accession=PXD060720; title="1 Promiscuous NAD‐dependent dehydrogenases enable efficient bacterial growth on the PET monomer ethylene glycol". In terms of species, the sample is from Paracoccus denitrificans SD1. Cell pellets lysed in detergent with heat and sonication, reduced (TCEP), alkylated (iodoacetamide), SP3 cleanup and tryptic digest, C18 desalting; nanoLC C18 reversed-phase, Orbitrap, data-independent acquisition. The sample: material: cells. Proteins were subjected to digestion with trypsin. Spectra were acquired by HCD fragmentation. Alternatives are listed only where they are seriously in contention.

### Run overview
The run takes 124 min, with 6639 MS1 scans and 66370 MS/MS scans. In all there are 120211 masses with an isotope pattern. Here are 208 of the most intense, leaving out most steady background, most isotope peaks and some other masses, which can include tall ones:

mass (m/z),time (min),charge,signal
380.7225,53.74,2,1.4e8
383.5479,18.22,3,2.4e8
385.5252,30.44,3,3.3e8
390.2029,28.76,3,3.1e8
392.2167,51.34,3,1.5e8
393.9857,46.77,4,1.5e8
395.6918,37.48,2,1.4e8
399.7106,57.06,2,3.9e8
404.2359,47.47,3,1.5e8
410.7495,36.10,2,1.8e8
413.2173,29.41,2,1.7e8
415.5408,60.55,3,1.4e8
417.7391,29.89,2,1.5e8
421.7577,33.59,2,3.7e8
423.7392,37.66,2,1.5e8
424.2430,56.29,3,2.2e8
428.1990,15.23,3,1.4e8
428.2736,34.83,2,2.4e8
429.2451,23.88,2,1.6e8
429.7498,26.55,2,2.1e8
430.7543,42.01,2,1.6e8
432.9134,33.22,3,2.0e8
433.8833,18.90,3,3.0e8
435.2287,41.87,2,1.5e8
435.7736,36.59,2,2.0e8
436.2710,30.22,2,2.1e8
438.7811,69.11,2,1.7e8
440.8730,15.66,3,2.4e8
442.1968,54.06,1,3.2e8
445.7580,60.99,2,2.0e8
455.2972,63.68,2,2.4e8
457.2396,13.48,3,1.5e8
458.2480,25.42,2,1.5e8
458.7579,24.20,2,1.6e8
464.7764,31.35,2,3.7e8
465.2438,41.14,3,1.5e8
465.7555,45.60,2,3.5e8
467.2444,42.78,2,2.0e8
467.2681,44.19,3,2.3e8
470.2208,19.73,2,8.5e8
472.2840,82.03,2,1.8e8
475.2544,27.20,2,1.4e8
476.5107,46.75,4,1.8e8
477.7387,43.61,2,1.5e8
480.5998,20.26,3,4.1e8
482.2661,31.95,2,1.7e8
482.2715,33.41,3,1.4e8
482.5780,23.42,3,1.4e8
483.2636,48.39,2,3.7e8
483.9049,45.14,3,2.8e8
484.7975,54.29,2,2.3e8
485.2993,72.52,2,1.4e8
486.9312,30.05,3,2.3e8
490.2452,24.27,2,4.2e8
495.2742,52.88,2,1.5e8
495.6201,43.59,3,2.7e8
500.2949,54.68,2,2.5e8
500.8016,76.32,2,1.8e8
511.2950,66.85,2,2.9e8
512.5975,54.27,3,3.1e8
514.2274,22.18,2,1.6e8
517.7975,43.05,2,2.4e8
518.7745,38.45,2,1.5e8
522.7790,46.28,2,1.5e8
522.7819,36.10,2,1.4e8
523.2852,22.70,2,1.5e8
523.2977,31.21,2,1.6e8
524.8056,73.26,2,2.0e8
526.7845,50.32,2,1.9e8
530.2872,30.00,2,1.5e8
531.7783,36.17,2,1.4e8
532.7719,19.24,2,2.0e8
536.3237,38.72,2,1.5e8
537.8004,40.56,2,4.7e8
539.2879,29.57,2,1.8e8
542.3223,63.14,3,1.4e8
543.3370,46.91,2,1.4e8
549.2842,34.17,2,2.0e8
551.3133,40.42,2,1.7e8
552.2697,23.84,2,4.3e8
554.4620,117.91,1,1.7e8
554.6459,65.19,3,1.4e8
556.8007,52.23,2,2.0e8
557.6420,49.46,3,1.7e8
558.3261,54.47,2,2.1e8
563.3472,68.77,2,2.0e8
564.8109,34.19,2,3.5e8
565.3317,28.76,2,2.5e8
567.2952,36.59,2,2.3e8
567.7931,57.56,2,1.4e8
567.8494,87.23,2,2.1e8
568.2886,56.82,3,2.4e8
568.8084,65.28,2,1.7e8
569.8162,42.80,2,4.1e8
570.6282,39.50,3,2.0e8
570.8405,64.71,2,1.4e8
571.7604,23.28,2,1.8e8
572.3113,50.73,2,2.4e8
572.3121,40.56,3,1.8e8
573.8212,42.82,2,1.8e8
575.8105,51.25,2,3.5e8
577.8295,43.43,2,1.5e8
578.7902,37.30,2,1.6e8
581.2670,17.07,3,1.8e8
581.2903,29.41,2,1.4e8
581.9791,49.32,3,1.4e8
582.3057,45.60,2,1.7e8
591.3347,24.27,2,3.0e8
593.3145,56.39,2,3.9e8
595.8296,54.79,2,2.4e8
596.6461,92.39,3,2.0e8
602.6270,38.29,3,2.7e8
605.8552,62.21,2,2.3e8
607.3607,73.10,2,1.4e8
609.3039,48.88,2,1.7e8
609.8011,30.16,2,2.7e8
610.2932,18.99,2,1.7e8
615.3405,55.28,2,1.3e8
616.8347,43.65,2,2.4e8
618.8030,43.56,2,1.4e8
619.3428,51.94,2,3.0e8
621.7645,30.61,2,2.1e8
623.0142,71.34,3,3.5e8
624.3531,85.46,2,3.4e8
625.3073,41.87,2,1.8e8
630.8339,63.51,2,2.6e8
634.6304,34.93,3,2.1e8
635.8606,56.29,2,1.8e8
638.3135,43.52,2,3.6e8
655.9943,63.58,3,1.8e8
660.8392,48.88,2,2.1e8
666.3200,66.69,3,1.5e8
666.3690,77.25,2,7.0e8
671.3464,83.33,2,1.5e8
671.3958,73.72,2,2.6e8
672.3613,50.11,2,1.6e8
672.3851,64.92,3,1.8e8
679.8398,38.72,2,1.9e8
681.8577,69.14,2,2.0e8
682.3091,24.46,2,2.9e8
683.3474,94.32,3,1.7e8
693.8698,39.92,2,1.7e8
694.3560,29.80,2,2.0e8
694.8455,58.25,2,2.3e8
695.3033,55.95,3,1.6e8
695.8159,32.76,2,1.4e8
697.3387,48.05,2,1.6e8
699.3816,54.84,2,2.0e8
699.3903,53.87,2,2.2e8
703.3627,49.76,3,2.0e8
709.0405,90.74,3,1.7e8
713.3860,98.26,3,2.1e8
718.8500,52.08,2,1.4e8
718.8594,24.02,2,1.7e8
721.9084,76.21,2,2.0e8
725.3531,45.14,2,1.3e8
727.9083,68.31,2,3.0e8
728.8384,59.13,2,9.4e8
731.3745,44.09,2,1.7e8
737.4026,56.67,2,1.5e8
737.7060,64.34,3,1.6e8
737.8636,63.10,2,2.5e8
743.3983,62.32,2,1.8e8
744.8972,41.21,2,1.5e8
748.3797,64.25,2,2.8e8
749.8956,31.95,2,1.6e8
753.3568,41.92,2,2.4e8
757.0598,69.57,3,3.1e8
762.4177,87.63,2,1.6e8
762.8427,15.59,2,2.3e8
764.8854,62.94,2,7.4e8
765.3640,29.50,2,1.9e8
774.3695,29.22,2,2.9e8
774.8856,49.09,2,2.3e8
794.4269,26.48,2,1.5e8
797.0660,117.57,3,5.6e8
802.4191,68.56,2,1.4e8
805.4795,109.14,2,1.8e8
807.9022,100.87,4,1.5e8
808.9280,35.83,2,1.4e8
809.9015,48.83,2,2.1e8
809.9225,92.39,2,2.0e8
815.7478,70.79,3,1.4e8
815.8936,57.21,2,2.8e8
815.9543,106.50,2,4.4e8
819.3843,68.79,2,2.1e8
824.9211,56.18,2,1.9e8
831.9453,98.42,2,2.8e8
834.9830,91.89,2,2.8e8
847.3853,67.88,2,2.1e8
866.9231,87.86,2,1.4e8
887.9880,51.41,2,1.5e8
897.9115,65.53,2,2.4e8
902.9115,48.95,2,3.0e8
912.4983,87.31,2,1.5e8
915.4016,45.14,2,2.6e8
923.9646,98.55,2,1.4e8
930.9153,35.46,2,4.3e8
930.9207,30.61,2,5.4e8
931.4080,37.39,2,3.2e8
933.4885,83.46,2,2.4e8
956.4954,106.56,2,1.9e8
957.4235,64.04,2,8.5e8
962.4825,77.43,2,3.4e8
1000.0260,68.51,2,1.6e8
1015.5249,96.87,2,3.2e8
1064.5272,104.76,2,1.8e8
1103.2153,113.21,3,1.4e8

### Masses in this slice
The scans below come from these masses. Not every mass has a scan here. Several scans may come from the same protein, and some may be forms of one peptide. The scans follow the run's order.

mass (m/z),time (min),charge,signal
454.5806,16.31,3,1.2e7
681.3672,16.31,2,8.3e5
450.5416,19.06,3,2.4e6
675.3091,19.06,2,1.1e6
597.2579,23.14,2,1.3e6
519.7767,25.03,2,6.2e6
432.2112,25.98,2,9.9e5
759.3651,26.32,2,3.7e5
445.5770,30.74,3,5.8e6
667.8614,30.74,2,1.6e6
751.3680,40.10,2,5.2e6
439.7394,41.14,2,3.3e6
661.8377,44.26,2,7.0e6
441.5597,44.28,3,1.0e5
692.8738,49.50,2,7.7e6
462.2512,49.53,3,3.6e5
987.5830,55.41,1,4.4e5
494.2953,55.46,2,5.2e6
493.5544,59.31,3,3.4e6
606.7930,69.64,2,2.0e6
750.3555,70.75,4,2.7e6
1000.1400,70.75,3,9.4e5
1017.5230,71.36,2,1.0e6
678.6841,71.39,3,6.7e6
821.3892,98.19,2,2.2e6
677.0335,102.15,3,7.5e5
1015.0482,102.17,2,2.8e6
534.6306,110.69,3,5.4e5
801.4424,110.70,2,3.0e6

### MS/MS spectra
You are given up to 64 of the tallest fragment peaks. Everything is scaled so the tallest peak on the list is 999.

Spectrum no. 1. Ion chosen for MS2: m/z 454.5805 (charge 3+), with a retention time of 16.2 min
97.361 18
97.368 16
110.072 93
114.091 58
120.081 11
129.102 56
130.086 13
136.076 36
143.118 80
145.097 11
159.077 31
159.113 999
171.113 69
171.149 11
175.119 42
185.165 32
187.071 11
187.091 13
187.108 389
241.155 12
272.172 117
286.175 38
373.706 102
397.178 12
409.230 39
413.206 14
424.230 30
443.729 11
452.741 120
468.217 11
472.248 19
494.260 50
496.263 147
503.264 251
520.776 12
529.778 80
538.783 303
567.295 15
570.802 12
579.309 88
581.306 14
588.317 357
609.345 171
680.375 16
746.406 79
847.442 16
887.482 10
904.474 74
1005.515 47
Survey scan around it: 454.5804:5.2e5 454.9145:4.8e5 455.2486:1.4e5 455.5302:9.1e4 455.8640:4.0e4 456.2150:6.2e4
Peptide call: SVVATGTHLSHPR - very strong, 99%
Ions assigned: 110.072: Imm-H; 143.118: internal VA-CO; 159.077: internal TG; 159.113: a2+; 171.113: internal VA; 175.119: y1+; 187.108: b2+; 272.172: y2+; 286.175: b3+; 373.706: y6++; 409.230: y3+; 424.230: y7++; 452.741: y8++; 494.260: y9-H2O++; 496.263: y4+; 503.264: y9++; 529.778: y10-H2O++; 538.783: y10++; 579.309: y11-H2O++; 588.317: y11++; 609.345: y5+; 746.406: y6+; 904.474: y8+; 1005.515: y9+

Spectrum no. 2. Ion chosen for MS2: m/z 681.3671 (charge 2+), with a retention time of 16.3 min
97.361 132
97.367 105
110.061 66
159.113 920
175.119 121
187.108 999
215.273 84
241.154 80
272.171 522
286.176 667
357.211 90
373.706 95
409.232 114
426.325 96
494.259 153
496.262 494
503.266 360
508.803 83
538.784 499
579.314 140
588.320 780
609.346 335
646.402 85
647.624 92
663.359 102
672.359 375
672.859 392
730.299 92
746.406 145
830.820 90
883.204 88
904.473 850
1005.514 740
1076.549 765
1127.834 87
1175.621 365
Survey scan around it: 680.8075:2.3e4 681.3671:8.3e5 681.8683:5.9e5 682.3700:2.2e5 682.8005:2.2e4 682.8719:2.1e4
The same neutral mass as scan 1, in a different charge state and at about the same time. Shared peaks include that scan's y5+, y6+, y6++, y8+, y9+, y9++, y10++ and y11++.
Peptide call: SVVATGTHLSHPR - very strong, 99%
Ions assigned: 159.113: a2+; 175.119: y1+; 187.108: b2+; 272.171: y2+; 286.176: b3+; 357.211: b4+; 373.706: y6++; 409.232: y3+; 494.259: y9-H2O++; 496.262: y4+; 503.266: y9++; 538.784: y10++; 579.314: y11-H2O++; 588.320: y11++; 609.346: y5+; 672.359: parent-H2O++; 672.859: parent-NH3++; 746.406: y6+; 904.473: y8+; 1005.514: y9+; 1076.549: y10+; 1175.621: y11+

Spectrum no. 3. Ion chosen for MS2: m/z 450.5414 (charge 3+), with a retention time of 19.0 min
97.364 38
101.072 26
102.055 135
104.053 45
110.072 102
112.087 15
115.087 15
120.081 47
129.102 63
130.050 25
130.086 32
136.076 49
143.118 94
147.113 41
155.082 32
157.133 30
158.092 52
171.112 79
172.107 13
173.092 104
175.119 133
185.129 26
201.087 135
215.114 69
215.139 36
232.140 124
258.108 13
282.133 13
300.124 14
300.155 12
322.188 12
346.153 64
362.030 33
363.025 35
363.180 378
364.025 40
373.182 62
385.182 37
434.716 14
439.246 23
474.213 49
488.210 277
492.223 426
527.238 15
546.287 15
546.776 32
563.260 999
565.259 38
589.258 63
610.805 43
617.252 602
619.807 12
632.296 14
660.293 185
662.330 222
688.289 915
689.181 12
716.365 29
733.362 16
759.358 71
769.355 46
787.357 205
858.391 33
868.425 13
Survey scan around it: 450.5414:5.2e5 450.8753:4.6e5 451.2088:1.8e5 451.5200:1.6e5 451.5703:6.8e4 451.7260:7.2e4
Peptide call: RTDDEAVAEMGR - very strong, 99%
Ions assigned: 102.055: Imm-E; 104.053: Imm-M; 112.087: Imm-R-NH3; 143.118: internal AV-CO; 158.092: y1-NH3+; 171.112: internal AV; 173.092: internal EA-CO; 175.119: y1+; 201.087: internal EA; 215.114: y2-NH3+; 232.140: y2+; 282.133: y5++; 300.124: b5-H2O++; 300.155: internal EAV; 346.153: y3-NH3+; 363.180: y3+; 373.182: b3+; 474.213: y4-H2O+; 488.210: b4+; 492.223: y4+; 563.260: y5+; 589.258: a5+; 617.252: b5+; 660.293: a6+; 662.330: y6+; 688.289: b6+; 733.362: y7+; 759.358: a7+; 787.357: b7+; 858.391: b8+

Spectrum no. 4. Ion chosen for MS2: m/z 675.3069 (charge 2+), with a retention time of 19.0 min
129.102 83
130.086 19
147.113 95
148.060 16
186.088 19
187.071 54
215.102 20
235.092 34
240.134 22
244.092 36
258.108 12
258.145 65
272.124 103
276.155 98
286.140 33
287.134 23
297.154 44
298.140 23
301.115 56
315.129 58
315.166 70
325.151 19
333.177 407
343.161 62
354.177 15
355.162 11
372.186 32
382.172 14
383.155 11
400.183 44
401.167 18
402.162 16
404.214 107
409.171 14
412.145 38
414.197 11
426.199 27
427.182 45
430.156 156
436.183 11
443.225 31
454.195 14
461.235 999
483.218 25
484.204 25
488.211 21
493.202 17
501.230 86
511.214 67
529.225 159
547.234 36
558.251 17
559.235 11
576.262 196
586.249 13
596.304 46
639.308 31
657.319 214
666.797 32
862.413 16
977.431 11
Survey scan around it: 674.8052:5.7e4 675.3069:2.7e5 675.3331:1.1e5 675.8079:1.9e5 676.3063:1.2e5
Peptide call: RTDDEAVAEMGR - weak, 60%
Ions assigned: 488.211: b4+; 666.797: parent-NH3++; 862.413: y8+; 977.431: y9+

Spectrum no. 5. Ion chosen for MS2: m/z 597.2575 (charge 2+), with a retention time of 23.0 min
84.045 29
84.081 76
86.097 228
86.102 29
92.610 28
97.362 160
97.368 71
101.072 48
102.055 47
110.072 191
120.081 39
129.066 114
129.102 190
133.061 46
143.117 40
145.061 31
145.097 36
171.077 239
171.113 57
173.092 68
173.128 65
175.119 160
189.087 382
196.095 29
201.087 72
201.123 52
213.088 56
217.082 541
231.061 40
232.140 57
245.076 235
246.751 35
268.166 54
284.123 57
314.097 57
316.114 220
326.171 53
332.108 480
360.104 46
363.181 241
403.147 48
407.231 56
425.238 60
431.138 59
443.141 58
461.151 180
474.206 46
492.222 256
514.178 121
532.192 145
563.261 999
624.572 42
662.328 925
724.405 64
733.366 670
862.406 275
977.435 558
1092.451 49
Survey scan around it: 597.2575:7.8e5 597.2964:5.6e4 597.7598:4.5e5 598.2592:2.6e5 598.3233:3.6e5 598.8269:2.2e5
Relative to scan 3, the neutral mass is about 156.10 Da lighter. Recurring here: scan 3's y1+, y2+, y3+, y4+, y5+, y6+ and y7+. Shifted by that mass: scan 3's b3+ to 217.082 (b2+ here), b4+ to 332.108 (b3+ here), b5+ to 461.151 (b4+ here), b6+ to 532.192 (b5+ here).
Peptide call: TDDEAVAEMGR - very strong, 99%
Ions assigned: 84.045: Imm-E-H2O; 102.055: Imm-E; 143.117: internal AV-CO; 171.113: internal AV; 173.092: internal EA-CO; 175.119: y1+; 189.087: a2+; 201.087: internal EA; 217.082: b2+; 231.061: internal DD; 232.140: y2+; 245.076: internal DE; 314.097: b3-H2O+; 316.114: internal DEA; 332.108: b3+; 360.104: internal DDE; 363.181: y3+; 431.138: internal DDEA; 443.141: b4-H2O+; 461.151: b4+; 492.222: y4+; 514.178: b5-H2O+; 532.192: b5+; 563.261: y5+; 662.328: y6+; 733.366: y7+; 862.406: y8+; 977.435: y9+

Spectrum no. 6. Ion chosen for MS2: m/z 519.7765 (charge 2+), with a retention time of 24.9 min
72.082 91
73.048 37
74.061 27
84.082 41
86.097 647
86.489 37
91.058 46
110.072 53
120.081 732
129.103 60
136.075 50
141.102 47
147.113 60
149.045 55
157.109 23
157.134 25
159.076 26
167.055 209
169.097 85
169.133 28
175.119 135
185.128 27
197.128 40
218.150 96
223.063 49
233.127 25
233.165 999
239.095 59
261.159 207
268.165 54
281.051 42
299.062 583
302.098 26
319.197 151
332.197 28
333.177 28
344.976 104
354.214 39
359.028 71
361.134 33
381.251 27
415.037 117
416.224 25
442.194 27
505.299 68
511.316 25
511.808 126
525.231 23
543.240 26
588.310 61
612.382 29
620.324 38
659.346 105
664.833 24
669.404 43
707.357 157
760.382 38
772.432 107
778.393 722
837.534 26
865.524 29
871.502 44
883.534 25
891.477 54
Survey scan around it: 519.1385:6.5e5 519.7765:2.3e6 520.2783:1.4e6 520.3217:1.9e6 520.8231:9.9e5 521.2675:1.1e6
Peptide call: FIASDSVTAK - very strong, 99%
Ions assigned: 72.082: Imm-V; 74.061: Imm-T; 84.082: Imm-K-NH3; 86.097: Imm-L/I; 120.081: Imm-F; 129.103: y1-H2O+; 147.113: y1+; 157.134: internal IA-CO; 159.076: internal AS; 185.128: internal IA; 218.150: y2+; 233.165: a2+; 261.159: b2+; 319.197: y3+; 332.197: b3+; 361.134: internal ASDS; 505.299: y5+; 620.324: y6+; 707.357: y7+; 760.382: y8-H2O+; 778.393: y8+; 891.477: y9+
Probably co-isolated: APVLATAPGSR, charge 2, m/z 520.30; its peaks: 169.097: b2+; 175.119: y1+; 268.165: b3+; 381.251: b4+; 416.224: y4+; 588.310: y6+; 659.346: y7+; 772.432: y8+; 871.502: y9+

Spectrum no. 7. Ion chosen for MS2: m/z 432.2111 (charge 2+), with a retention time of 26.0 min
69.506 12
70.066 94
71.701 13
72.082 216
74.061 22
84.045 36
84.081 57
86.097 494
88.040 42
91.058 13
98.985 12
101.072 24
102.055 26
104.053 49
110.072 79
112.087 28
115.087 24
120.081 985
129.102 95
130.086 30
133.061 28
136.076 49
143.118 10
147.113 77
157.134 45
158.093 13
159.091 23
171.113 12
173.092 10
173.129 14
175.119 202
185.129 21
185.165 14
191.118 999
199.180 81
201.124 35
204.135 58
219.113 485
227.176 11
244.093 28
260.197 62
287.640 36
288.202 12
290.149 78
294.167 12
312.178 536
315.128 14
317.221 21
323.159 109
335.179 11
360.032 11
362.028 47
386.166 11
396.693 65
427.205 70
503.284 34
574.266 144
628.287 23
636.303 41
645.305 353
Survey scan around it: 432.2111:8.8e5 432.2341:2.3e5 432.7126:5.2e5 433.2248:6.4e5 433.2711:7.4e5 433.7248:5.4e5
Peptide call: AFAFDHR - very strong, 99%
Ions assigned: 88.040: Imm-D; 110.072: Imm-H; 112.087: Imm-R-NH3; 120.081: Imm-F; 158.093: y1-NH3+; 175.119: y1+; 191.118: a2+; 219.113: b2+; 287.640: y4++; 290.149: b3+; 294.167: y2-H2O+; 312.178: y2+; 323.159: y5++; 396.693: y6++; 427.205: y3+; 628.287: y5-NH3+; 645.305: y5+

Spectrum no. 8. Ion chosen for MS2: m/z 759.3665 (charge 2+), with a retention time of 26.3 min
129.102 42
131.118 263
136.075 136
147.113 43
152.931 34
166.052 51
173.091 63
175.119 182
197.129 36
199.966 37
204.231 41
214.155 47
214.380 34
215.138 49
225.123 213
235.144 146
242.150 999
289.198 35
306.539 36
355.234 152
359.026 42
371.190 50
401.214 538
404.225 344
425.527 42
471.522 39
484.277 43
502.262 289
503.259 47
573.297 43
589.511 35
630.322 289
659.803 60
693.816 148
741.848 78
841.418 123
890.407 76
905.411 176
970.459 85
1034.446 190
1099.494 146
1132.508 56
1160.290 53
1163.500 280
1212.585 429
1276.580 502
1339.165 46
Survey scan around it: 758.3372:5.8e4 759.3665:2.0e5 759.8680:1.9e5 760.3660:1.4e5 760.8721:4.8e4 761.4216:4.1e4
Peptide call: IQLEEM(ox)QGATPER - very strong, 99%
Ions assigned: 173.091: internal AT; 175.119: y1+; 214.155: a2+; 225.123: b2-NH3+; 242.150: b2+; 355.234: b3+; 371.190: internal QLE; 401.214: y3+; 484.277: b4+; 502.262: y4+; 573.297: y5+; 630.322: y6+; 693.816: y12-H2O++; 841.418: y8-CH4SO+; 905.411: y8+; 970.459: y9-CH4SO+; 1099.494: y10-CH4SO+; 1163.500: y10+; 1212.585: y11-CH4SO+; 1276.580: y11+

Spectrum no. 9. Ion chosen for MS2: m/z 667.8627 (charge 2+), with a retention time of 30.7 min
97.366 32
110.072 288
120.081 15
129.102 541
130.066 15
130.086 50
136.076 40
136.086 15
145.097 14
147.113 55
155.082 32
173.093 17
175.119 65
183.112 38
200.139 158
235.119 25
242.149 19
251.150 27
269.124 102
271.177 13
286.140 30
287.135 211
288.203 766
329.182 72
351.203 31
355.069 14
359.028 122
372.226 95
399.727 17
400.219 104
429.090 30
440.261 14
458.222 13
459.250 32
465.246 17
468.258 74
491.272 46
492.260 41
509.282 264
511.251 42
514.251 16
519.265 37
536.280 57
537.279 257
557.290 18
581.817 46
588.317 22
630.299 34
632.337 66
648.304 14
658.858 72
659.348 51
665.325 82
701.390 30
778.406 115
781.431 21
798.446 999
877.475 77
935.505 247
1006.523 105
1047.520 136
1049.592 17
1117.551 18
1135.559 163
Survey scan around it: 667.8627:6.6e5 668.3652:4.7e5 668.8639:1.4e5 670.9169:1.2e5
Peptide call: ATNLHPLQGDIR - very strong, 99%
Ions assigned: 110.072: Imm-H; 145.097: a2+; 155.082: b2-H2O+; 173.093: b2+; 175.119: y1+; 235.119: internal HP; 242.149: internal LQ; 251.150: internal LH; 269.124: b3-H2O+; 271.177: y2-NH3+; 286.140: internal GDI; 287.135: b3+; 288.203: y2+; 351.203: y6++; 372.226: a4+; 399.727: y7++; 400.219: b4+; 459.250: y8-H2O++; 468.258: y8++; 509.282: a5+; 511.251: internal PLQGD; 519.265: b5-H2O+; 537.279: b5+; 581.817: y10++; 588.317: y5+; 632.337: y11++; 658.858: parent-H2O++; 659.348: parent-NH3++; 701.390: y6+; 798.446: y7+; 935.505: y8+; 1047.520: b10+
Probably co-isolated: AKEEVLEANGFK, charge 2, m/z 667.85; its peaks: 147.113: y1+; 200.139: b2+; 329.182: b3+; 458.222: b4+; 465.246: y4+; 536.280: y5+; 557.290: b5+; 665.325: y6+; 778.406: y7+; 877.475: y8+; 1006.523: y9+; 1135.559: y10+

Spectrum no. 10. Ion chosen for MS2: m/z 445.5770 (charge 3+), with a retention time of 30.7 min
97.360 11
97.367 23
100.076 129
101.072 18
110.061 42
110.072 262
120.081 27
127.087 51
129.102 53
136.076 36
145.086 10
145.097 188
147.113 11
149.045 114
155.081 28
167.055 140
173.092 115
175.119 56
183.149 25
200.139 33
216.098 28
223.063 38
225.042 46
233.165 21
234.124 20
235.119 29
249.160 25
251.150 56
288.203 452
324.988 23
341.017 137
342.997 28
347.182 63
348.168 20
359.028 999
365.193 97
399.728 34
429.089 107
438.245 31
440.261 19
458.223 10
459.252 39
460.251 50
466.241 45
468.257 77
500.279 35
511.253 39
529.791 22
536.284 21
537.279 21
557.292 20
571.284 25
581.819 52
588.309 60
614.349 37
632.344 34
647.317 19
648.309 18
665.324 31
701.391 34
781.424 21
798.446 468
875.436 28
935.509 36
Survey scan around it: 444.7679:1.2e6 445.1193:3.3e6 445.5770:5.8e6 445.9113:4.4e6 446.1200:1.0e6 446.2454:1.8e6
Same neutral mass as scan 9, in a different charge state and at about the same time. Shared peaks include that scan's y5+, y6+, y7+, y7++, y8+, y8++, y10++ and y11++.
Peptide call: ATNLHPLQGDIR - very strong, 99%
Ions assigned: 101.072: Imm-Q; 110.072: Imm-H; 145.097: a2+; 155.081: b2-H2O+; 173.092: b2+; 175.119: y1+; 216.098: internal TN; 235.119: internal HP; 251.150: internal LH; 288.203: y2+; 365.193: internal NLH; 399.728: y7++; 438.245: b8++; 459.252: y8-H2O++; 460.251: y4+; 466.241: internal TNLH; 468.257: y8++; 511.253: internal PLQGD; 537.279: b5+; 571.284: y5-NH3+; 581.819: y10++; 588.309: y5+; 632.344: y11++; 701.391: y6+; 781.424: y7-NH3+; 798.446: y7+; 935.509: y8+
Probably co-isolated: AKEEVLEANGFK, charge 3, m/z 445.57; its peaks: 147.113: y1+; 200.139: b2+; 458.223: b4+; 536.284: y5+; 557.292: b5+; 665.324: y6+

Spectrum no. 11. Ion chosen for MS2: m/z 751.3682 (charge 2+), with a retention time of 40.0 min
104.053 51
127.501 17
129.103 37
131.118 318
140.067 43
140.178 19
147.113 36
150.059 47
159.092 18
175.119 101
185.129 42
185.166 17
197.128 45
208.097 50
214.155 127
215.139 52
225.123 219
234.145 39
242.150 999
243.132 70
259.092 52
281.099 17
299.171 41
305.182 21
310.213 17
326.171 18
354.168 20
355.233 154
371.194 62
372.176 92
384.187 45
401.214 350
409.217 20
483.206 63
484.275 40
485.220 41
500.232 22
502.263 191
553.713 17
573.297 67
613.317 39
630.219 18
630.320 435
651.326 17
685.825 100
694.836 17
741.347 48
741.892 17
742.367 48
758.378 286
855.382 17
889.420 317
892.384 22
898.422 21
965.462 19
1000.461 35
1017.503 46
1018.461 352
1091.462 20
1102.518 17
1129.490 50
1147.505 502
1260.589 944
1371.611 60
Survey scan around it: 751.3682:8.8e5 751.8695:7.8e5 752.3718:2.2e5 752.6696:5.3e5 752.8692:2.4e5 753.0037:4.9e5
Compared with scan 8, this peptide measures about 16.00 Da lighter. The peaks in common include that scan's b2+, b3+, b4+, y1+, y3+, y4+, y5+ and y6+. Moved by the same mass: scan 8's y8+ to 889.420, y10+ to 1147.505, y11+ to 1260.589.
Peptide call: IQLEEMQGATPER - very strong, 99%
Ions assigned: 104.053: Imm-M; 175.119: y1+; 214.155: a2+; 215.139: internal LE-CO; 225.123: b2-NH3+; 242.150: b2+; 243.132: internal LE; 259.092: internal EE; 354.168: internal LEE-H2O; 355.233: b3+; 371.194: internal QLE; 372.176: internal LEE; 384.187: y3-NH3+; 401.214: y3+; 484.275: b4+; 500.232: internal QLEE; 502.263: y4+; 573.297: y5+; 613.317: b5+; 630.320: y6+; 685.825: y12-H2O++; 741.347: y7-NH3+; 742.367: parent-H2O++; 758.378: y7+; 889.420: y8+; 1018.461: y9+; 1129.490: y10-H2O+; 1147.505: y10+; 1260.589: y11+; 1371.611: y12-NH3+

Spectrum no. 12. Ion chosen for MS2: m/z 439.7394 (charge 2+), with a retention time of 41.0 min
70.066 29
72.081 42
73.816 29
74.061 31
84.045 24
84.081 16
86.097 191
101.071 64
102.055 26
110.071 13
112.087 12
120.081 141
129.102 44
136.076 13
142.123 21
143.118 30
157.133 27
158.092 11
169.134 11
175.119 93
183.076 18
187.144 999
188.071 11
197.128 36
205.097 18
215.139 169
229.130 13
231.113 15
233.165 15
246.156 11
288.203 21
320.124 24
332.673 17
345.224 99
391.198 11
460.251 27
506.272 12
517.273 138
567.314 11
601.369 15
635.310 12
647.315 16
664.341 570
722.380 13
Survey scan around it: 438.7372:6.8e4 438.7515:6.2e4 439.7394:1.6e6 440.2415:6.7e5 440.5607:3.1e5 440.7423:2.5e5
Peptide call: TIFGDVAR - very strong, 99%
Ions assigned: 72.081: Imm-V; 74.061: a1+; 86.097: Imm-L/I; 112.087: Imm-R-NH3; 120.081: Imm-F; 158.092: y1-NH3+; 175.119: y1+; 187.144: a2+; 197.128: b2-H2O+; 205.097: internal FG; 215.139: b2+; 229.130: y2-NH3+; 246.156: y2+; 320.124: internal FGD; 332.673: y6++; 345.224: y3+; 460.251: y4+; 517.273: y5+; 647.315: y6-NH3+; 664.341: y6+

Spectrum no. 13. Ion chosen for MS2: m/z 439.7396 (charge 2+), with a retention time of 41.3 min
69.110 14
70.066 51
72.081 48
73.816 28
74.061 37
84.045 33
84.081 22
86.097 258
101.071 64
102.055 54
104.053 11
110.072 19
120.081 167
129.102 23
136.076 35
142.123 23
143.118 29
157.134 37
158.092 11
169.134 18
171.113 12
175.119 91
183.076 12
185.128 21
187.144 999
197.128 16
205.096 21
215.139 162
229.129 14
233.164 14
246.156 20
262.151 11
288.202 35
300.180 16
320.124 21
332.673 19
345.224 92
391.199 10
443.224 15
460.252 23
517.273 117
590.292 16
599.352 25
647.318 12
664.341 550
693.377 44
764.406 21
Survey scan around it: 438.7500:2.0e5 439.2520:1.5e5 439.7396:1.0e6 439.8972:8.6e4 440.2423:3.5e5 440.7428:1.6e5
The same precursor as scan 12 and at about the same time. The peaks in common include scan 12's b2+, y1+, y2+, y3+, y4+, y5+, y6+ and y6++.
Peptide call: TIFGDVAR - very strong, 99%
Ions assigned: 72.081: Imm-V; 74.061: a1+; 86.097: Imm-L/I; 120.081: Imm-F; 143.118: internal VA-CO; 158.092: y1-NH3+; 171.113: internal VA; 175.119: y1+; 187.144: a2+; 197.128: b2-H2O+; 205.096: internal FG; 215.139: b2+; 229.129: y2-NH3+; 246.156: y2+; 320.124: internal FGD; 332.673: y6++; 345.224: y3+; 443.224: y4-NH3+; 460.252: y4+; 517.273: y5+; 647.318: y6-NH3+; 664.341: y6+

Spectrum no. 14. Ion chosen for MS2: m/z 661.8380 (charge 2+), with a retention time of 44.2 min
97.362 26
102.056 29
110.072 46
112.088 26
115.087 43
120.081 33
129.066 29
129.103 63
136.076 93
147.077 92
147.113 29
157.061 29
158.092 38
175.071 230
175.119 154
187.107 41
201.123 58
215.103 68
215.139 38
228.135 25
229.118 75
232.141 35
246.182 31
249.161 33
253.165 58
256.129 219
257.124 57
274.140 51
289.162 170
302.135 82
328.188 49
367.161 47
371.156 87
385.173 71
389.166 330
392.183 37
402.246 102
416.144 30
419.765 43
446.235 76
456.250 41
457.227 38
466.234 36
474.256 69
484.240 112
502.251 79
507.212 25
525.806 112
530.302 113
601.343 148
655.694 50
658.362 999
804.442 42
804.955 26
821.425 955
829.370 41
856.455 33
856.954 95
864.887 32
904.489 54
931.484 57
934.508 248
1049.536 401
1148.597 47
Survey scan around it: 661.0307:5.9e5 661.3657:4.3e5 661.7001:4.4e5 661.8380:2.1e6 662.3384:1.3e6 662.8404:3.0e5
Peptide call: SSVDLYGAQIGGR - very strong, 99%
Ions assigned: 112.088: Imm-R-NH3; 129.066: internal GA; 136.076: Imm-Y; 147.077: a2+; 157.061: b2-H2O+; 158.092: y1-NH3+; 175.071: b2+; 175.119: y1+; 187.107: internal SV; 201.123: internal DL-CO; 215.103: internal VD; 228.135: internal IGG; 229.118: internal DL; 232.141: y2+; 256.129: b3-H2O+; 257.124: internal GAQ; 274.140: b3+; 289.162: y3+; 302.135: internal SVD; 328.188: internal VDL; 371.156: b4-H2O+; 389.166: b4+; 392.183: internal DLY; 402.246: y4+; 474.256: a5+; 484.240: b5-H2O+; 502.251: b5+; 530.302: y5+; 601.343: y6+; 658.362: y7+; 821.425: y8+; 934.508: y9+; 1049.536: y10+; 1148.597: y11+

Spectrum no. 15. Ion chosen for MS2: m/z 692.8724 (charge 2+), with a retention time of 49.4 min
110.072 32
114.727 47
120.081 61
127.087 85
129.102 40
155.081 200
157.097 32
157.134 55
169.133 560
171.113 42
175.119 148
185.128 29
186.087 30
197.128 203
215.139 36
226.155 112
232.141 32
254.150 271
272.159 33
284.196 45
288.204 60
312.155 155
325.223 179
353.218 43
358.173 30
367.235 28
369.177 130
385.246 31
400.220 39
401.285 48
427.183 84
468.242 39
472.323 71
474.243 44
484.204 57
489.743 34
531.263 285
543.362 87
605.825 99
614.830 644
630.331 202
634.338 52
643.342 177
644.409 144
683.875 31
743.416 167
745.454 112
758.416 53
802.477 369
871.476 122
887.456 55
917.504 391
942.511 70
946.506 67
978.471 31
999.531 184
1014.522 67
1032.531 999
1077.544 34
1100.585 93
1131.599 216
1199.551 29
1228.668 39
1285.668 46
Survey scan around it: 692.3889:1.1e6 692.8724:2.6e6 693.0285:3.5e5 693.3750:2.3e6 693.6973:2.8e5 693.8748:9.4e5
Peptide call: VGPVDDGTTAALIR - very strong, 99%
Ions assigned: 127.087: internal GP-CO; 129.102: a2+; 155.081: internal GP; 157.097: b2+; 157.134: internal AL-CO; 169.133: internal PV-CO; 175.119: y1+; 185.128: internal AL; 197.128: internal PV; 226.155: a3+; 254.150: b3+; 288.204: y2+; 312.155: internal PVD; 325.223: a4+; 353.218: b4+; 369.177: internal GPVD; 401.285: y3+; 427.183: internal PVDD; 468.242: b5+; 472.323: y4+; 484.204: internal PVDDG; 543.362: y5+; 605.825: y12-H2O++; 614.830: y12++; 634.338: y13-H2O++; 643.342: y13++; 644.409: y6+; 683.875: parent-H2O++; 745.454: y7+; 802.477: y8+; 917.504: y9+; 1014.522: y10-H2O+; 1032.531: y10+; 1131.599: y11+; 1285.668: y13+
Probably co-isolated: ANPDRPAQGAVIEAQLDVGR, charge 3, m/z 693.03; its peaks: 186.087: b2+; 232.141: y2+; 758.416: y7+; 887.456: y8+; 978.471: b10+; 1077.544: b11+

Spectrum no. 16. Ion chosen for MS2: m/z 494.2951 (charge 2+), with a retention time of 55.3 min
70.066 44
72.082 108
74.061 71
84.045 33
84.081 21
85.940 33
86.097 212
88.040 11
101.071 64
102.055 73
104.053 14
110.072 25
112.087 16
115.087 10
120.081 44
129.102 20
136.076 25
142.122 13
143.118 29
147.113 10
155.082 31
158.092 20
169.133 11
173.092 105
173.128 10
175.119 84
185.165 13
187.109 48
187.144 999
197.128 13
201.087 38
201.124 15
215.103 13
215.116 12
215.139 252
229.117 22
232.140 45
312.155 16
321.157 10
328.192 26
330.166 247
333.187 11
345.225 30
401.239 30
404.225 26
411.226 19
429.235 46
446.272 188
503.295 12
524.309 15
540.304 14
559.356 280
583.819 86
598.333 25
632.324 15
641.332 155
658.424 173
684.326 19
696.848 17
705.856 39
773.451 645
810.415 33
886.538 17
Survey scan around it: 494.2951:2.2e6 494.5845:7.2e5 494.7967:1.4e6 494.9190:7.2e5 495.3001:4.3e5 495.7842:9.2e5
Peptide call: TLDVITIGR - very strong, 99%
Ions assigned: 72.082: Imm-V; 74.061: a1+; 86.097: Imm-L/I; 88.040: Imm-D; 112.087: Imm-R-NH3; 158.092: y1-NH3+; 175.119: y1+; 187.109: internal DV-CO; 187.144: a2+; 197.128: b2-H2O+; 201.124: internal LD-CO; 215.103: internal DV; 215.116: y2-NH3+; 215.139: b2+; 229.117: internal LD; 232.140: y2+; 312.155: b3-H2O+; 330.166: b3+; 345.225: y3+; 401.239: a4+; 411.226: b4-H2O+; 429.235: b4+; 446.272: y4+; 524.309: b5-H2O+; 559.356: y5+; 658.424: y6+; 773.451: y7+; 886.538: y8+

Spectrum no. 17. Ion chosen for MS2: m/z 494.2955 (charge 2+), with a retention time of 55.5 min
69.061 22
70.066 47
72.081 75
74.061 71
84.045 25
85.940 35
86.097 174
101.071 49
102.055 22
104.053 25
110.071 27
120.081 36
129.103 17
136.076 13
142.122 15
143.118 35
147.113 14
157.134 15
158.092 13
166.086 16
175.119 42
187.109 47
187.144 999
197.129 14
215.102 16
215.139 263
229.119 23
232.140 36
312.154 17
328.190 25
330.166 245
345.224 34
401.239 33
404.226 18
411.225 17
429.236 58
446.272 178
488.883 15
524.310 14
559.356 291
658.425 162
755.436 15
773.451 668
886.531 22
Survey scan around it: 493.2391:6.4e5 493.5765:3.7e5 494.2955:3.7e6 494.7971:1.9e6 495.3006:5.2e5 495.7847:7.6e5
Same precursor as scan 16 and at about the same time. Shared peaks include that scan's y1+, y2+, y3+, y4+, y5+, y6+, y7+ and y8+.
Peptide call: TLDVITIGR - very strong, 99%
Ions assigned: 72.081: Imm-V; 74.061: a1+; 86.097: Imm-L/I; 158.092: y1-NH3+; 175.119: y1+; 187.109: internal DV-CO; 187.144: a2+; 197.129: b2-H2O+; 215.102: internal DV; 215.139: b2+; 229.119: internal LD; 232.140: y2+; 312.154: b3-H2O+; 330.166: b3+; 345.224: y3+; 401.239: a4+; 411.225: b4-H2O+; 429.236: b4+; 446.272: y4+; 524.310: b5-H2O+; 559.356: y5+; 658.425: y6+; 755.436: y7-H2O+; 773.451: y7+; 886.531: y8+

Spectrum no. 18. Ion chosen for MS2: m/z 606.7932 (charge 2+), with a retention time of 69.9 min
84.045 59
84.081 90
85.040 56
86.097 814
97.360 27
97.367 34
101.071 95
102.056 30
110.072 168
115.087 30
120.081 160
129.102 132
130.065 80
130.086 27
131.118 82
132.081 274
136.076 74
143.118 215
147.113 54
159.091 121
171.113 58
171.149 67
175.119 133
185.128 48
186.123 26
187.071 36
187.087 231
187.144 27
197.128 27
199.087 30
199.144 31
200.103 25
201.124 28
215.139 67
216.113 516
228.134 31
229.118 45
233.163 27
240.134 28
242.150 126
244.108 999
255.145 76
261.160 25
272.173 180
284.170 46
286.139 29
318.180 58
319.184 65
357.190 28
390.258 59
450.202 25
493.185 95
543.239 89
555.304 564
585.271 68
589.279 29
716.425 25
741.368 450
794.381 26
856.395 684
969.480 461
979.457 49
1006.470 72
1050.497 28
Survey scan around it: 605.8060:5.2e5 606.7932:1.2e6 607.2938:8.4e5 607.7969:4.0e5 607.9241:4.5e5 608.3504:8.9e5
Peptide call: GWLDGEPWPR - very strong, 99%
Ions assigned: 84.045: Imm-E-H2O; 86.097: Imm-L/I; 102.056: Imm-E; 159.091: Imm-W; 175.119: y1+; 187.071: internal GE; 201.124: internal LD-CO; 216.113: a2+; 229.118: internal LD; 244.108: b2+; 255.145: y2-NH3+; 272.173: y2+; 286.139: internal LDG; 357.190: b3+; 555.304: y4+; 741.368: y6+; 856.395: y7+; 969.480: y8+

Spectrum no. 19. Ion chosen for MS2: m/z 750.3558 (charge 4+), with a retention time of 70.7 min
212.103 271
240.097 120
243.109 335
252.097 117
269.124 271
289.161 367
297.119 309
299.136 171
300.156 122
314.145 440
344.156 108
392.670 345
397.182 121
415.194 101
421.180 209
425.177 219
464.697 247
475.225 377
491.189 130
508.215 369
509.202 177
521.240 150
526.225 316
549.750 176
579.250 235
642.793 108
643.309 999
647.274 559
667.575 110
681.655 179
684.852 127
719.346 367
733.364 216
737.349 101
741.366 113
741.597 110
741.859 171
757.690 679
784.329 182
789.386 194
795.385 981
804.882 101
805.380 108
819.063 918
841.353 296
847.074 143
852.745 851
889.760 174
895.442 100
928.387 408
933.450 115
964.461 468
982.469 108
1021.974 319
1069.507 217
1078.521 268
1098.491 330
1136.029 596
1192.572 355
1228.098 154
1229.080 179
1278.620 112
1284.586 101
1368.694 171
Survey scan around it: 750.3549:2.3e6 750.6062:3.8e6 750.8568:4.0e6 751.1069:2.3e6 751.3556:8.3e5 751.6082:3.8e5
Peptide call: EAGGQTALDIDYRPNLWGLSGHGDGENR - very strong, 99%
Ions assigned: 212.103: internal PN; 240.097: b3-H2O+; 243.109: internal GGQ; 289.161: y2+; 297.119: b4-H2O+; 300.156: internal ALD; 314.145: internal AGGQ; 344.156: internal GGQT; 392.670: y7++; 421.180: y8++; 425.177: b5-H2O+; 464.697: y9++; 475.225: y4+; 521.240: y10++; 526.225: b6-H2O+; 549.750: y11++; 642.793: y12++; 643.309: y17+++; 647.274: y6+; 681.655: y18+++; 719.346: y19+++; 757.690: y20+++; 784.329: y7+; 795.385: y21+++; 804.882: y15++; 805.380: y15++ isotope; 819.063: y22+++; 841.353: y8+; 852.745: y23+++; 895.442: y24+++; 928.387: y9+; 933.450: y26+++; 964.461: y17++; 1021.974: y18++; 1069.507: y19-H2O++; 1078.521: y19++; 1098.491: y11+; 1136.029: y20++; 1192.572: y21++; 1228.098: y22++; 1278.620: y23++

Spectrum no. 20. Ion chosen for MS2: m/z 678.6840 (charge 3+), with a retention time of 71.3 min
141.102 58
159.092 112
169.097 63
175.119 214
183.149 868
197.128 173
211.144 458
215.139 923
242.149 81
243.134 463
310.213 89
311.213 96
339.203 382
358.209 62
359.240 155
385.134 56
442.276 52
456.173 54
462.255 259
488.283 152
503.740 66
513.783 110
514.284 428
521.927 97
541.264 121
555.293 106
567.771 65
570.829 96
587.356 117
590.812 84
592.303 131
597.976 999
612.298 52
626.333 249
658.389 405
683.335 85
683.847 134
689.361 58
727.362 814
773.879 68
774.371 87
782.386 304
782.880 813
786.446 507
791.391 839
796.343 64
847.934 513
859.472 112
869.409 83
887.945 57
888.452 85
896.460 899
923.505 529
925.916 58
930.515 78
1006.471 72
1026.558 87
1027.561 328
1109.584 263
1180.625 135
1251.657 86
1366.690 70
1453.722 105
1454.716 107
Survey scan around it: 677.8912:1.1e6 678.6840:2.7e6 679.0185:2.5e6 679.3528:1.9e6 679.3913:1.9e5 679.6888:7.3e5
Peptide call: LEPLQSDAAWHQAVEAIR - very strong, 99%
Ions assigned: 159.092: Imm-W; 175.119: y1+; 183.149: internal PL-CO; 211.144: internal PL; 215.139: a2+; 242.149: internal LQ; 243.134: b2+; 339.203: internal PLQ; 359.240: y3+; 462.255: y8++; 488.283: y4+; 541.264: internal PLQSD; 555.293: y9++; 587.356: y5+; 590.812: y10++; 597.976: y16+++; 612.298: internal PLQSDA; 626.333: y11++; 658.389: y6+; 683.847: y12++; 727.362: y13++; 773.879: b14++; 782.386: y14-H2O++; 782.880: y14-NH3++; 786.446: y7+; 791.391: y14++; 847.934: y15++; 887.945: y16-NH3++; 888.452: y16-NH3++ isotope; 896.460: y16++; 923.505: y8+; 1109.584: y9+; 1180.625: y10+; 1251.657: y11+; 1366.690: y12+; 1453.722: y13+; 1454.716: y13+ isotope

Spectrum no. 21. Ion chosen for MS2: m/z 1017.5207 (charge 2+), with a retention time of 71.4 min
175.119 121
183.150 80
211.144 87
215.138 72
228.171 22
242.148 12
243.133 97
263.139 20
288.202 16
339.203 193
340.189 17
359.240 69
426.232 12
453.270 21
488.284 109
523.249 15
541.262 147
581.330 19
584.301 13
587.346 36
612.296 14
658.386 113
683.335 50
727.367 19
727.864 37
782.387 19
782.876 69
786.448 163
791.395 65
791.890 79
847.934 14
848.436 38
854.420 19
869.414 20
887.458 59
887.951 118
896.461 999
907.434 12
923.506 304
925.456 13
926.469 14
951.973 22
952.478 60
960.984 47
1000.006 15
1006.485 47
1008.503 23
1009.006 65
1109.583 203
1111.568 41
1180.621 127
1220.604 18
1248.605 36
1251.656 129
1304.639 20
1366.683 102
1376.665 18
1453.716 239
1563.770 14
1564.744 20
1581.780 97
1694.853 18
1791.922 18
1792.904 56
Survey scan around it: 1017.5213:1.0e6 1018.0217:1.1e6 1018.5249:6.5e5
Same neutral mass as scan 20, at another charge and at about the same time. Recurring here: scan 20's y10+, y11+, y12+, y13+, y13++, y14++, y15++ and y16++.
Peptide call: LEPLQSDAAWHQAVEAIR - very strong, 99%
Ions assigned: 175.119: y1+; 183.150: internal PL-CO; 211.144: internal PL; 215.138: a2+; 242.148: internal LQ; 243.133: b2+; 288.202: y2+; 339.203: internal PLQ; 340.189: b3+; 359.240: y3+; 426.232: internal PLQS; 453.270: b4+; 488.284: y4+; 541.262: internal PLQSD; 581.330: b5+; 587.346: y5+; 612.296: internal PLQSDA; 658.386: y6+; 727.367: y13++; 782.387: y14-H2O++; 782.876: y14-NH3++; 786.448: y7+; 791.395: y14++; 791.890: y14++ isotope; 847.934: y15++; 854.420: b8+; 887.458: y16-H2O++; 887.951: y16-NH3++; 896.461: y16++; 923.506: y8+; 925.456: b9+; 951.973: y17-H2O++; 952.478: y17-NH3++; 960.984: y17++; 1008.503: parent-H2O++; 1009.006: parent-NH3++; 1109.583: y9+; 1180.621: y10+; 1220.604: a11+; 1248.605: b11+; 1251.656: y11+; 1366.683: y12+; 1376.665: b12+; 1453.716: y13+; 1563.770: y14-H2O+; 1564.744: y14-NH3+; 1581.780: y14+; 1694.853: y15+; 1791.922: y16+

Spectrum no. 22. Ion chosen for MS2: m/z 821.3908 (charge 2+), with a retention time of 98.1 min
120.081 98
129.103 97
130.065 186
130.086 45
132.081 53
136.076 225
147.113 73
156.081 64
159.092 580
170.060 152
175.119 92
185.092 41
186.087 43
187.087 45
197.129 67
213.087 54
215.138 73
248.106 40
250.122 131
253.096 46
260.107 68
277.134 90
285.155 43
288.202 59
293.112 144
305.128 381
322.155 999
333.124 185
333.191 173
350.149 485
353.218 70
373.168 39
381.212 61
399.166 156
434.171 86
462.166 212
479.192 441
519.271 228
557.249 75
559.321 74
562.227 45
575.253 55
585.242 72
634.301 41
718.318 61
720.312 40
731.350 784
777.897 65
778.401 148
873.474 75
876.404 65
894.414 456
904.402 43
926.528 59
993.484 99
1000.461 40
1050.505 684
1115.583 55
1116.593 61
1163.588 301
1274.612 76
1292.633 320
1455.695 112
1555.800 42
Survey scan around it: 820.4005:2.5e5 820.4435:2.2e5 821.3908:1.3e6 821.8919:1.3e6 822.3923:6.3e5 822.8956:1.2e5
Peptide call: WYEIGVYPDWWK - very strong, 99%
Ions assigned: 129.103: y1-H2O+; 130.086: y1-NH3+; 136.076: Imm-Y; 147.113: y1+; 159.092: Imm-W; 185.092: internal PD-CO; 213.087: internal PD; 293.112: internal YE; 322.155: a2+; 333.191: y2+; 350.149: b2+; 373.168: internal WW; 399.166: internal PDW; 479.192: b3+; 519.271: y3+; 562.227: internal YPDW; 585.242: internal PDWW; 634.301: y4+; 731.350: y5+; 876.404: y6-H2O+; 894.414: y6+; 993.484: y7+; 1050.505: y8+; 1163.588: y9+; 1274.612: y10-H2O+; 1292.633: y10+; 1455.695: y11+

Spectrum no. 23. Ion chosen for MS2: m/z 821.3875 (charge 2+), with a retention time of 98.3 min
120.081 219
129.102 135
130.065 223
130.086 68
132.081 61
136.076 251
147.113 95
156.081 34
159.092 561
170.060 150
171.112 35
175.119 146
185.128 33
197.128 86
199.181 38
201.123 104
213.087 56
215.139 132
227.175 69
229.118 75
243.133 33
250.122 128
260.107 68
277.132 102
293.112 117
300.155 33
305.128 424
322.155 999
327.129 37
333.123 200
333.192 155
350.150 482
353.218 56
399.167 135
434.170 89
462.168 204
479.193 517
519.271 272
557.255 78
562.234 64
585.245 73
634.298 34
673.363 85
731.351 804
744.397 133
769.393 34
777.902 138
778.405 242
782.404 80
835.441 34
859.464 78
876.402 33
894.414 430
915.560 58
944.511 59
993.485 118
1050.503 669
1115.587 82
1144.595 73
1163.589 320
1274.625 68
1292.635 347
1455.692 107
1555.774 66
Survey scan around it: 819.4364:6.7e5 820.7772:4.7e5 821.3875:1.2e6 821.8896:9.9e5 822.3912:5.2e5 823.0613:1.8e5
Same precursor as scan 22 and at about the same time. Shared peaks include scan 22's y4+, y5+, y6+, y7+, y8+, y9+, y10+ and y11+.
Peptide call: WYEIGVYPDWWK - very strong, 99%
Ions assigned: 129.102: y1-H2O+; 130.086: y1-NH3+; 136.076: Imm-Y; 147.113: y1+; 159.092: Imm-W; 171.112: internal IG; 213.087: internal PD; 215.139: internal EI-CO; 243.133: internal EI; 293.112: internal YE; 300.155: internal EIG; 322.155: a2+; 333.192: y2+; 350.150: b2+; 399.167: internal PDW; 479.193: b3+; 519.271: y3+; 585.245: internal PDWW; 634.298: y4+; 731.351: y5+; 876.402: y6-H2O+; 894.414: y6+; 993.485: y7+; 1050.503: y8+; 1163.589: y9+; 1274.625: y10-H2O+; 1292.635: y10+; 1455.692: y11+

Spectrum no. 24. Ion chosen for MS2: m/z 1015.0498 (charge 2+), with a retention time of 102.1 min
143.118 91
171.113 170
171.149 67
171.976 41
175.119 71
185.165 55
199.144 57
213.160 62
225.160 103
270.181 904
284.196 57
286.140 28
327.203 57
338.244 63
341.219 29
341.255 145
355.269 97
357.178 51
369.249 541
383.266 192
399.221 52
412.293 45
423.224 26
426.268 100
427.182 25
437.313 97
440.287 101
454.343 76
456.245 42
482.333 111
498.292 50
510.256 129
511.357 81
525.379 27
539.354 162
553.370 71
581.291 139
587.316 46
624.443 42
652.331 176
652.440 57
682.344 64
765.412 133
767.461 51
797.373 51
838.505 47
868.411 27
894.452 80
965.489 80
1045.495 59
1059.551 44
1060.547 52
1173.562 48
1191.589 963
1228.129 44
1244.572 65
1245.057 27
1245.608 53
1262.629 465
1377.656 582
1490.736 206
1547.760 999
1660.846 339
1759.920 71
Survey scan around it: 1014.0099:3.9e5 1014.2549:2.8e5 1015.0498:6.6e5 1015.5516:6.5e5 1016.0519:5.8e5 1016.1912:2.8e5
Peptide call: GIVVLGLDAPEAELAASFEK - very strong, 99%
Ions assigned: 143.118: a2+; 171.113: b2+; 171.149: internal VV-CO; 185.165: internal IV-CO; 199.144: internal VV; 213.160: internal IV; 270.181: b3+; 284.196: internal LGL; 286.140: internal GLD; 341.255: a4+; 357.178: internal GLDA; 369.249: b4+; 383.266: internal VLGL; 399.221: internal LGLD; 423.224: y3+; 427.182: internal PEAE; 482.333: b5+; 510.256: y4+; 511.357: a6+; 539.354: b6+; 581.291: y5+; 624.443: a7+; 652.331: y6+; 652.440: b7+; 765.412: y7+; 767.461: b8+; 838.505: b9+; 894.452: y8+; 965.489: y9+; 1191.589: y11+; 1245.608: y12-NH3+; 1262.629: y12+; 1377.656: y13+; 1490.736: y14+; 1547.760: y15+; 1660.846: y16+; 1759.920: y17+

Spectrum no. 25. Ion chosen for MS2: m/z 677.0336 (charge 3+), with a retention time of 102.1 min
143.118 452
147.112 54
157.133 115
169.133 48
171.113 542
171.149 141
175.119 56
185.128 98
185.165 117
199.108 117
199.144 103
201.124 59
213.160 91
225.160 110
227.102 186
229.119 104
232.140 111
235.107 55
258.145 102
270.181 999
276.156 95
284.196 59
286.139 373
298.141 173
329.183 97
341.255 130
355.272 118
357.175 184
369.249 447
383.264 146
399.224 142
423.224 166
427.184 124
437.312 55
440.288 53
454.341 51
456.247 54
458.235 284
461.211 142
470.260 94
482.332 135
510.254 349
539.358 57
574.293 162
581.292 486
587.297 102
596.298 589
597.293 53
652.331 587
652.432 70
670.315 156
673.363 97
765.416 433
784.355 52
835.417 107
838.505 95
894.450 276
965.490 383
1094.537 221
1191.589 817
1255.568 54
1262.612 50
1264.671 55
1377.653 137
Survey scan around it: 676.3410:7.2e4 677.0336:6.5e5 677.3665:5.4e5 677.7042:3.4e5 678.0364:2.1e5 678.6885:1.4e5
Same neutral mass as scan 24, in a different charge state and at about the same time. The peaks in common include that scan's y5+, y6+, y7+, y8+, y9+, y11+, y12+ and y13+.
Peptide call: GIVVLGLDAPEAELAASFEK - very strong, 99%
Ions assigned: 143.118: a2+; 147.112: y1+; 157.133: internal LA-CO; 171.113: b2+; 171.149: internal VV-CO; 185.128: internal LA; 185.165: internal IV-CO; 199.108: internal PE-CO; 199.144: internal VV; 201.124: internal LD-CO; 213.160: internal IV; 227.102: internal PE; 229.119: internal LD; 235.107: internal SF; 258.145: y2-H2O+; 270.181: b3+; 276.156: y2+; 284.196: internal LGL; 286.139: internal GLD; 298.141: internal APE; 341.255: a4+; 357.175: internal GLDA; 369.249: b4+; 383.264: internal VLGL; 399.224: internal LGLD; 423.224: y3+; 427.184: internal PEAE; 454.341: a5+; 482.332: b5+; 510.254: y4+; 539.358: b6+; 581.292: y5+; 587.297: y11-H2O++; 596.298: y11++; 652.331: y6+; 652.432: b7+; 765.416: y7+; 838.505: b9+; 894.450: y8+; 965.490: y9+; 1094.537: y10+; 1191.589: y11+; 1262.612: y12+; 1264.671: b13+; 1377.653: y13+

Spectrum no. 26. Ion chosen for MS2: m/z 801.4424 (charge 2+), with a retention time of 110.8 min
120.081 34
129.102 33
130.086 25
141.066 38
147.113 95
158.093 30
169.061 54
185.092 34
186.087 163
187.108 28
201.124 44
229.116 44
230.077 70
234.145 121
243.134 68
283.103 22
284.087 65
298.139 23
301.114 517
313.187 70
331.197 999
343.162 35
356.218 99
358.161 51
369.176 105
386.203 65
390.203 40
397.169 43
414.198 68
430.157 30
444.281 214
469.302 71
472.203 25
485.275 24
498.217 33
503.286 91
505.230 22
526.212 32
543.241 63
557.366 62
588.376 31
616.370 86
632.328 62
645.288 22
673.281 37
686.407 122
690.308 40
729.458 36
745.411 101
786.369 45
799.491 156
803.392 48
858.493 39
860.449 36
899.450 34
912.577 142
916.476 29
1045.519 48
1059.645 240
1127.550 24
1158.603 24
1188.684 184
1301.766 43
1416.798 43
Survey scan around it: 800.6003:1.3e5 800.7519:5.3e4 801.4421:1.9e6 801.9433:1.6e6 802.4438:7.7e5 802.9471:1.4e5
Peptide call: ANDLEFLLEIIPSK - very strong, 99%
Ions assigned: 120.081: Imm-F; 129.102: y1-H2O+; 130.086: y1-NH3+; 147.113: y1+; 158.093: a2+; 169.061: b2-NH3+; 185.092: internal PS; 186.087: b2+; 201.124: internal DL-CO; 229.116: internal DL; 230.077: internal ND; 234.145: y2+; 243.134: internal LE; 283.103: b3-H2O+; 284.087: b3-NH3+; 301.114: b3+; 313.187: y3-H2O+; 331.197: y3+; 343.162: internal NDL; 356.218: internal LLE; 358.161: internal DLE; 386.203: a4+; 390.203: internal LEF; 397.169: b4-NH3+; 414.198: b4+; 444.281: y4+; 469.302: internal LLEI; 472.203: internal NDLE; 503.286: internal LEFL; 505.230: internal DLEF; 526.212: b5-NH3+; 543.241: b5+; 557.366: y5+; 673.281: b6-NH3+; 686.407: y6+; 690.308: b6+; 786.369: b7-NH3+; 799.491: y7+; 803.392: b7+; 899.450: b8-NH3+; 912.577: y8+; 916.476: b8+; 1045.519: b9+; 1059.645: y9+; 1158.603: b10+; 1188.684: y10+; 1301.766: y11+; 1416.798: y12+

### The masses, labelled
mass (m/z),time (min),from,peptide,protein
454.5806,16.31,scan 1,SVVATGTHLSHPR,5-dehydro-2-deoxygluconokinase (A1B2M9)
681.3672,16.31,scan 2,SVVATGTHLSHPR,5-dehydro-2-deoxygluconokinase (A1B2M9)
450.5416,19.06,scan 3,RTDDEAVAEMGR,5-dehydro-2-deoxygluconokinase (A1B2M9)
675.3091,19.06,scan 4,RTDDEAVAEMGR (uncertain),"5-dehydro-2-deoxygluconokinase (A1B2M9), if the peptide is right"
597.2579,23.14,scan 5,TDDEAVAEMGR,5-dehydro-2-deoxygluconokinase (A1B2M9)
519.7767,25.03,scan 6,FIASDSVTAK,5-dehydro-2-deoxygluconokinase (A1B2M9)
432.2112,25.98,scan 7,AFAFDHR,5-dehydro-2-deoxygluconokinase (A1B2M9)
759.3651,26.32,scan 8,IQLEEM(ox)QGATPER,5-dehydro-2-deoxygluconokinase (A1B2M9)
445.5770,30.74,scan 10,ATNLHPLQGDIR,5-dehydro-2-deoxygluconokinase (A1B2M9)
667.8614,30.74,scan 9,ATNLHPLQGDIR,5-dehydro-2-deoxygluconokinase (A1B2M9)
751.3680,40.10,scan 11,IQLEEMQGATPER,5-dehydro-2-deoxygluconokinase (A1B2M9)
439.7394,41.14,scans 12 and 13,TIFGDVAR,5-dehydro-2-deoxygluconokinase (A1B2M9)
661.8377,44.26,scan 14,SSVDLYGAQIGGR,5-dehydro-2-deoxygluconokinase (A1B2M9)
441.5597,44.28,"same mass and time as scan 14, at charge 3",SSVDLYGAQIGGR,5-dehydro-2-deoxygluconokinase (A1B2M9)
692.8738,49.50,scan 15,VGPVDDGTTAALIR,5-dehydro-2-deoxygluconokinase (A1B2M9)
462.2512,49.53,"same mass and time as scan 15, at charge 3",VGPVDDGTTAALIR,5-dehydro-2-deoxygluconokinase (A1B2M9)
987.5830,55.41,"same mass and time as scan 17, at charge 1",TLDVITIGR,5-dehydro-2-deoxygluconokinase (A1B2M9)
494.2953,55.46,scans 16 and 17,TLDVITIGR,5-dehydro-2-deoxygluconokinase (A1B2M9)
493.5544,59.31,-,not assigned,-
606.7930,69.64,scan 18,GWLDGEPWPR,5-dehydro-2-deoxygluconokinase (A1B2M9)
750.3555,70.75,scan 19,EAGGQTALDIDYRPNLWGLSGHGDGENR,5-dehydro-2-deoxygluconokinase (A1B2M9)
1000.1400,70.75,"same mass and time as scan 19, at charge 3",EAGGQTALDIDYRPNLWGLSGHGDGENR,5-dehydro-2-deoxygluconokinase (A1B2M9)
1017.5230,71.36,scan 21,LEPLQSDAAWHQAVEAIR,5-dehydro-2-deoxygluconokinase (A1B2M9)
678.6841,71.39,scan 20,LEPLQSDAAWHQAVEAIR,5-dehydro-2-deoxygluconokinase (A1B2M9)
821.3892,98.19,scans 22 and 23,WYEIGVYPDWWK,5-dehydro-2-deoxygluconokinase (A1B2M9)
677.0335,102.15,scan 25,GIVVLGLDAPEAELAASFEK,5-dehydro-2-deoxygluconokinase (A1B2M9)
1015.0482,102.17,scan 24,GIVVLGLDAPEAELAASFEK,5-dehydro-2-deoxygluconokinase (A1B2M9)
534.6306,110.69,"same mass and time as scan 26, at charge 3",ANDLEFLLEIIPSK,5-dehydro-2-deoxygluconokinase (A1B2M9)
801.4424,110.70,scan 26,ANDLEFLLEIIPSK,5-dehydro-2-deoxygluconokinase (A1B2M9)

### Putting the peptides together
- Scans 1, 2, 3, 5, 6, 7, 8, 9, 10, 11, 12, 13, 14, 15, 16, 17, 18, 19, 20, 21, 22, 23, 24, 25 and 26: 17 peptides of 5-dehydro-2-deoxygluconokinase (Pden_1676, A1B2M9). These scans cover residues 4-25, 133-145, 159-196, 287-296, 349-380, 490-517, 519-548, 556-575, 590-597 and 604-615 of its 635 residues. Scan 4 may belong here too.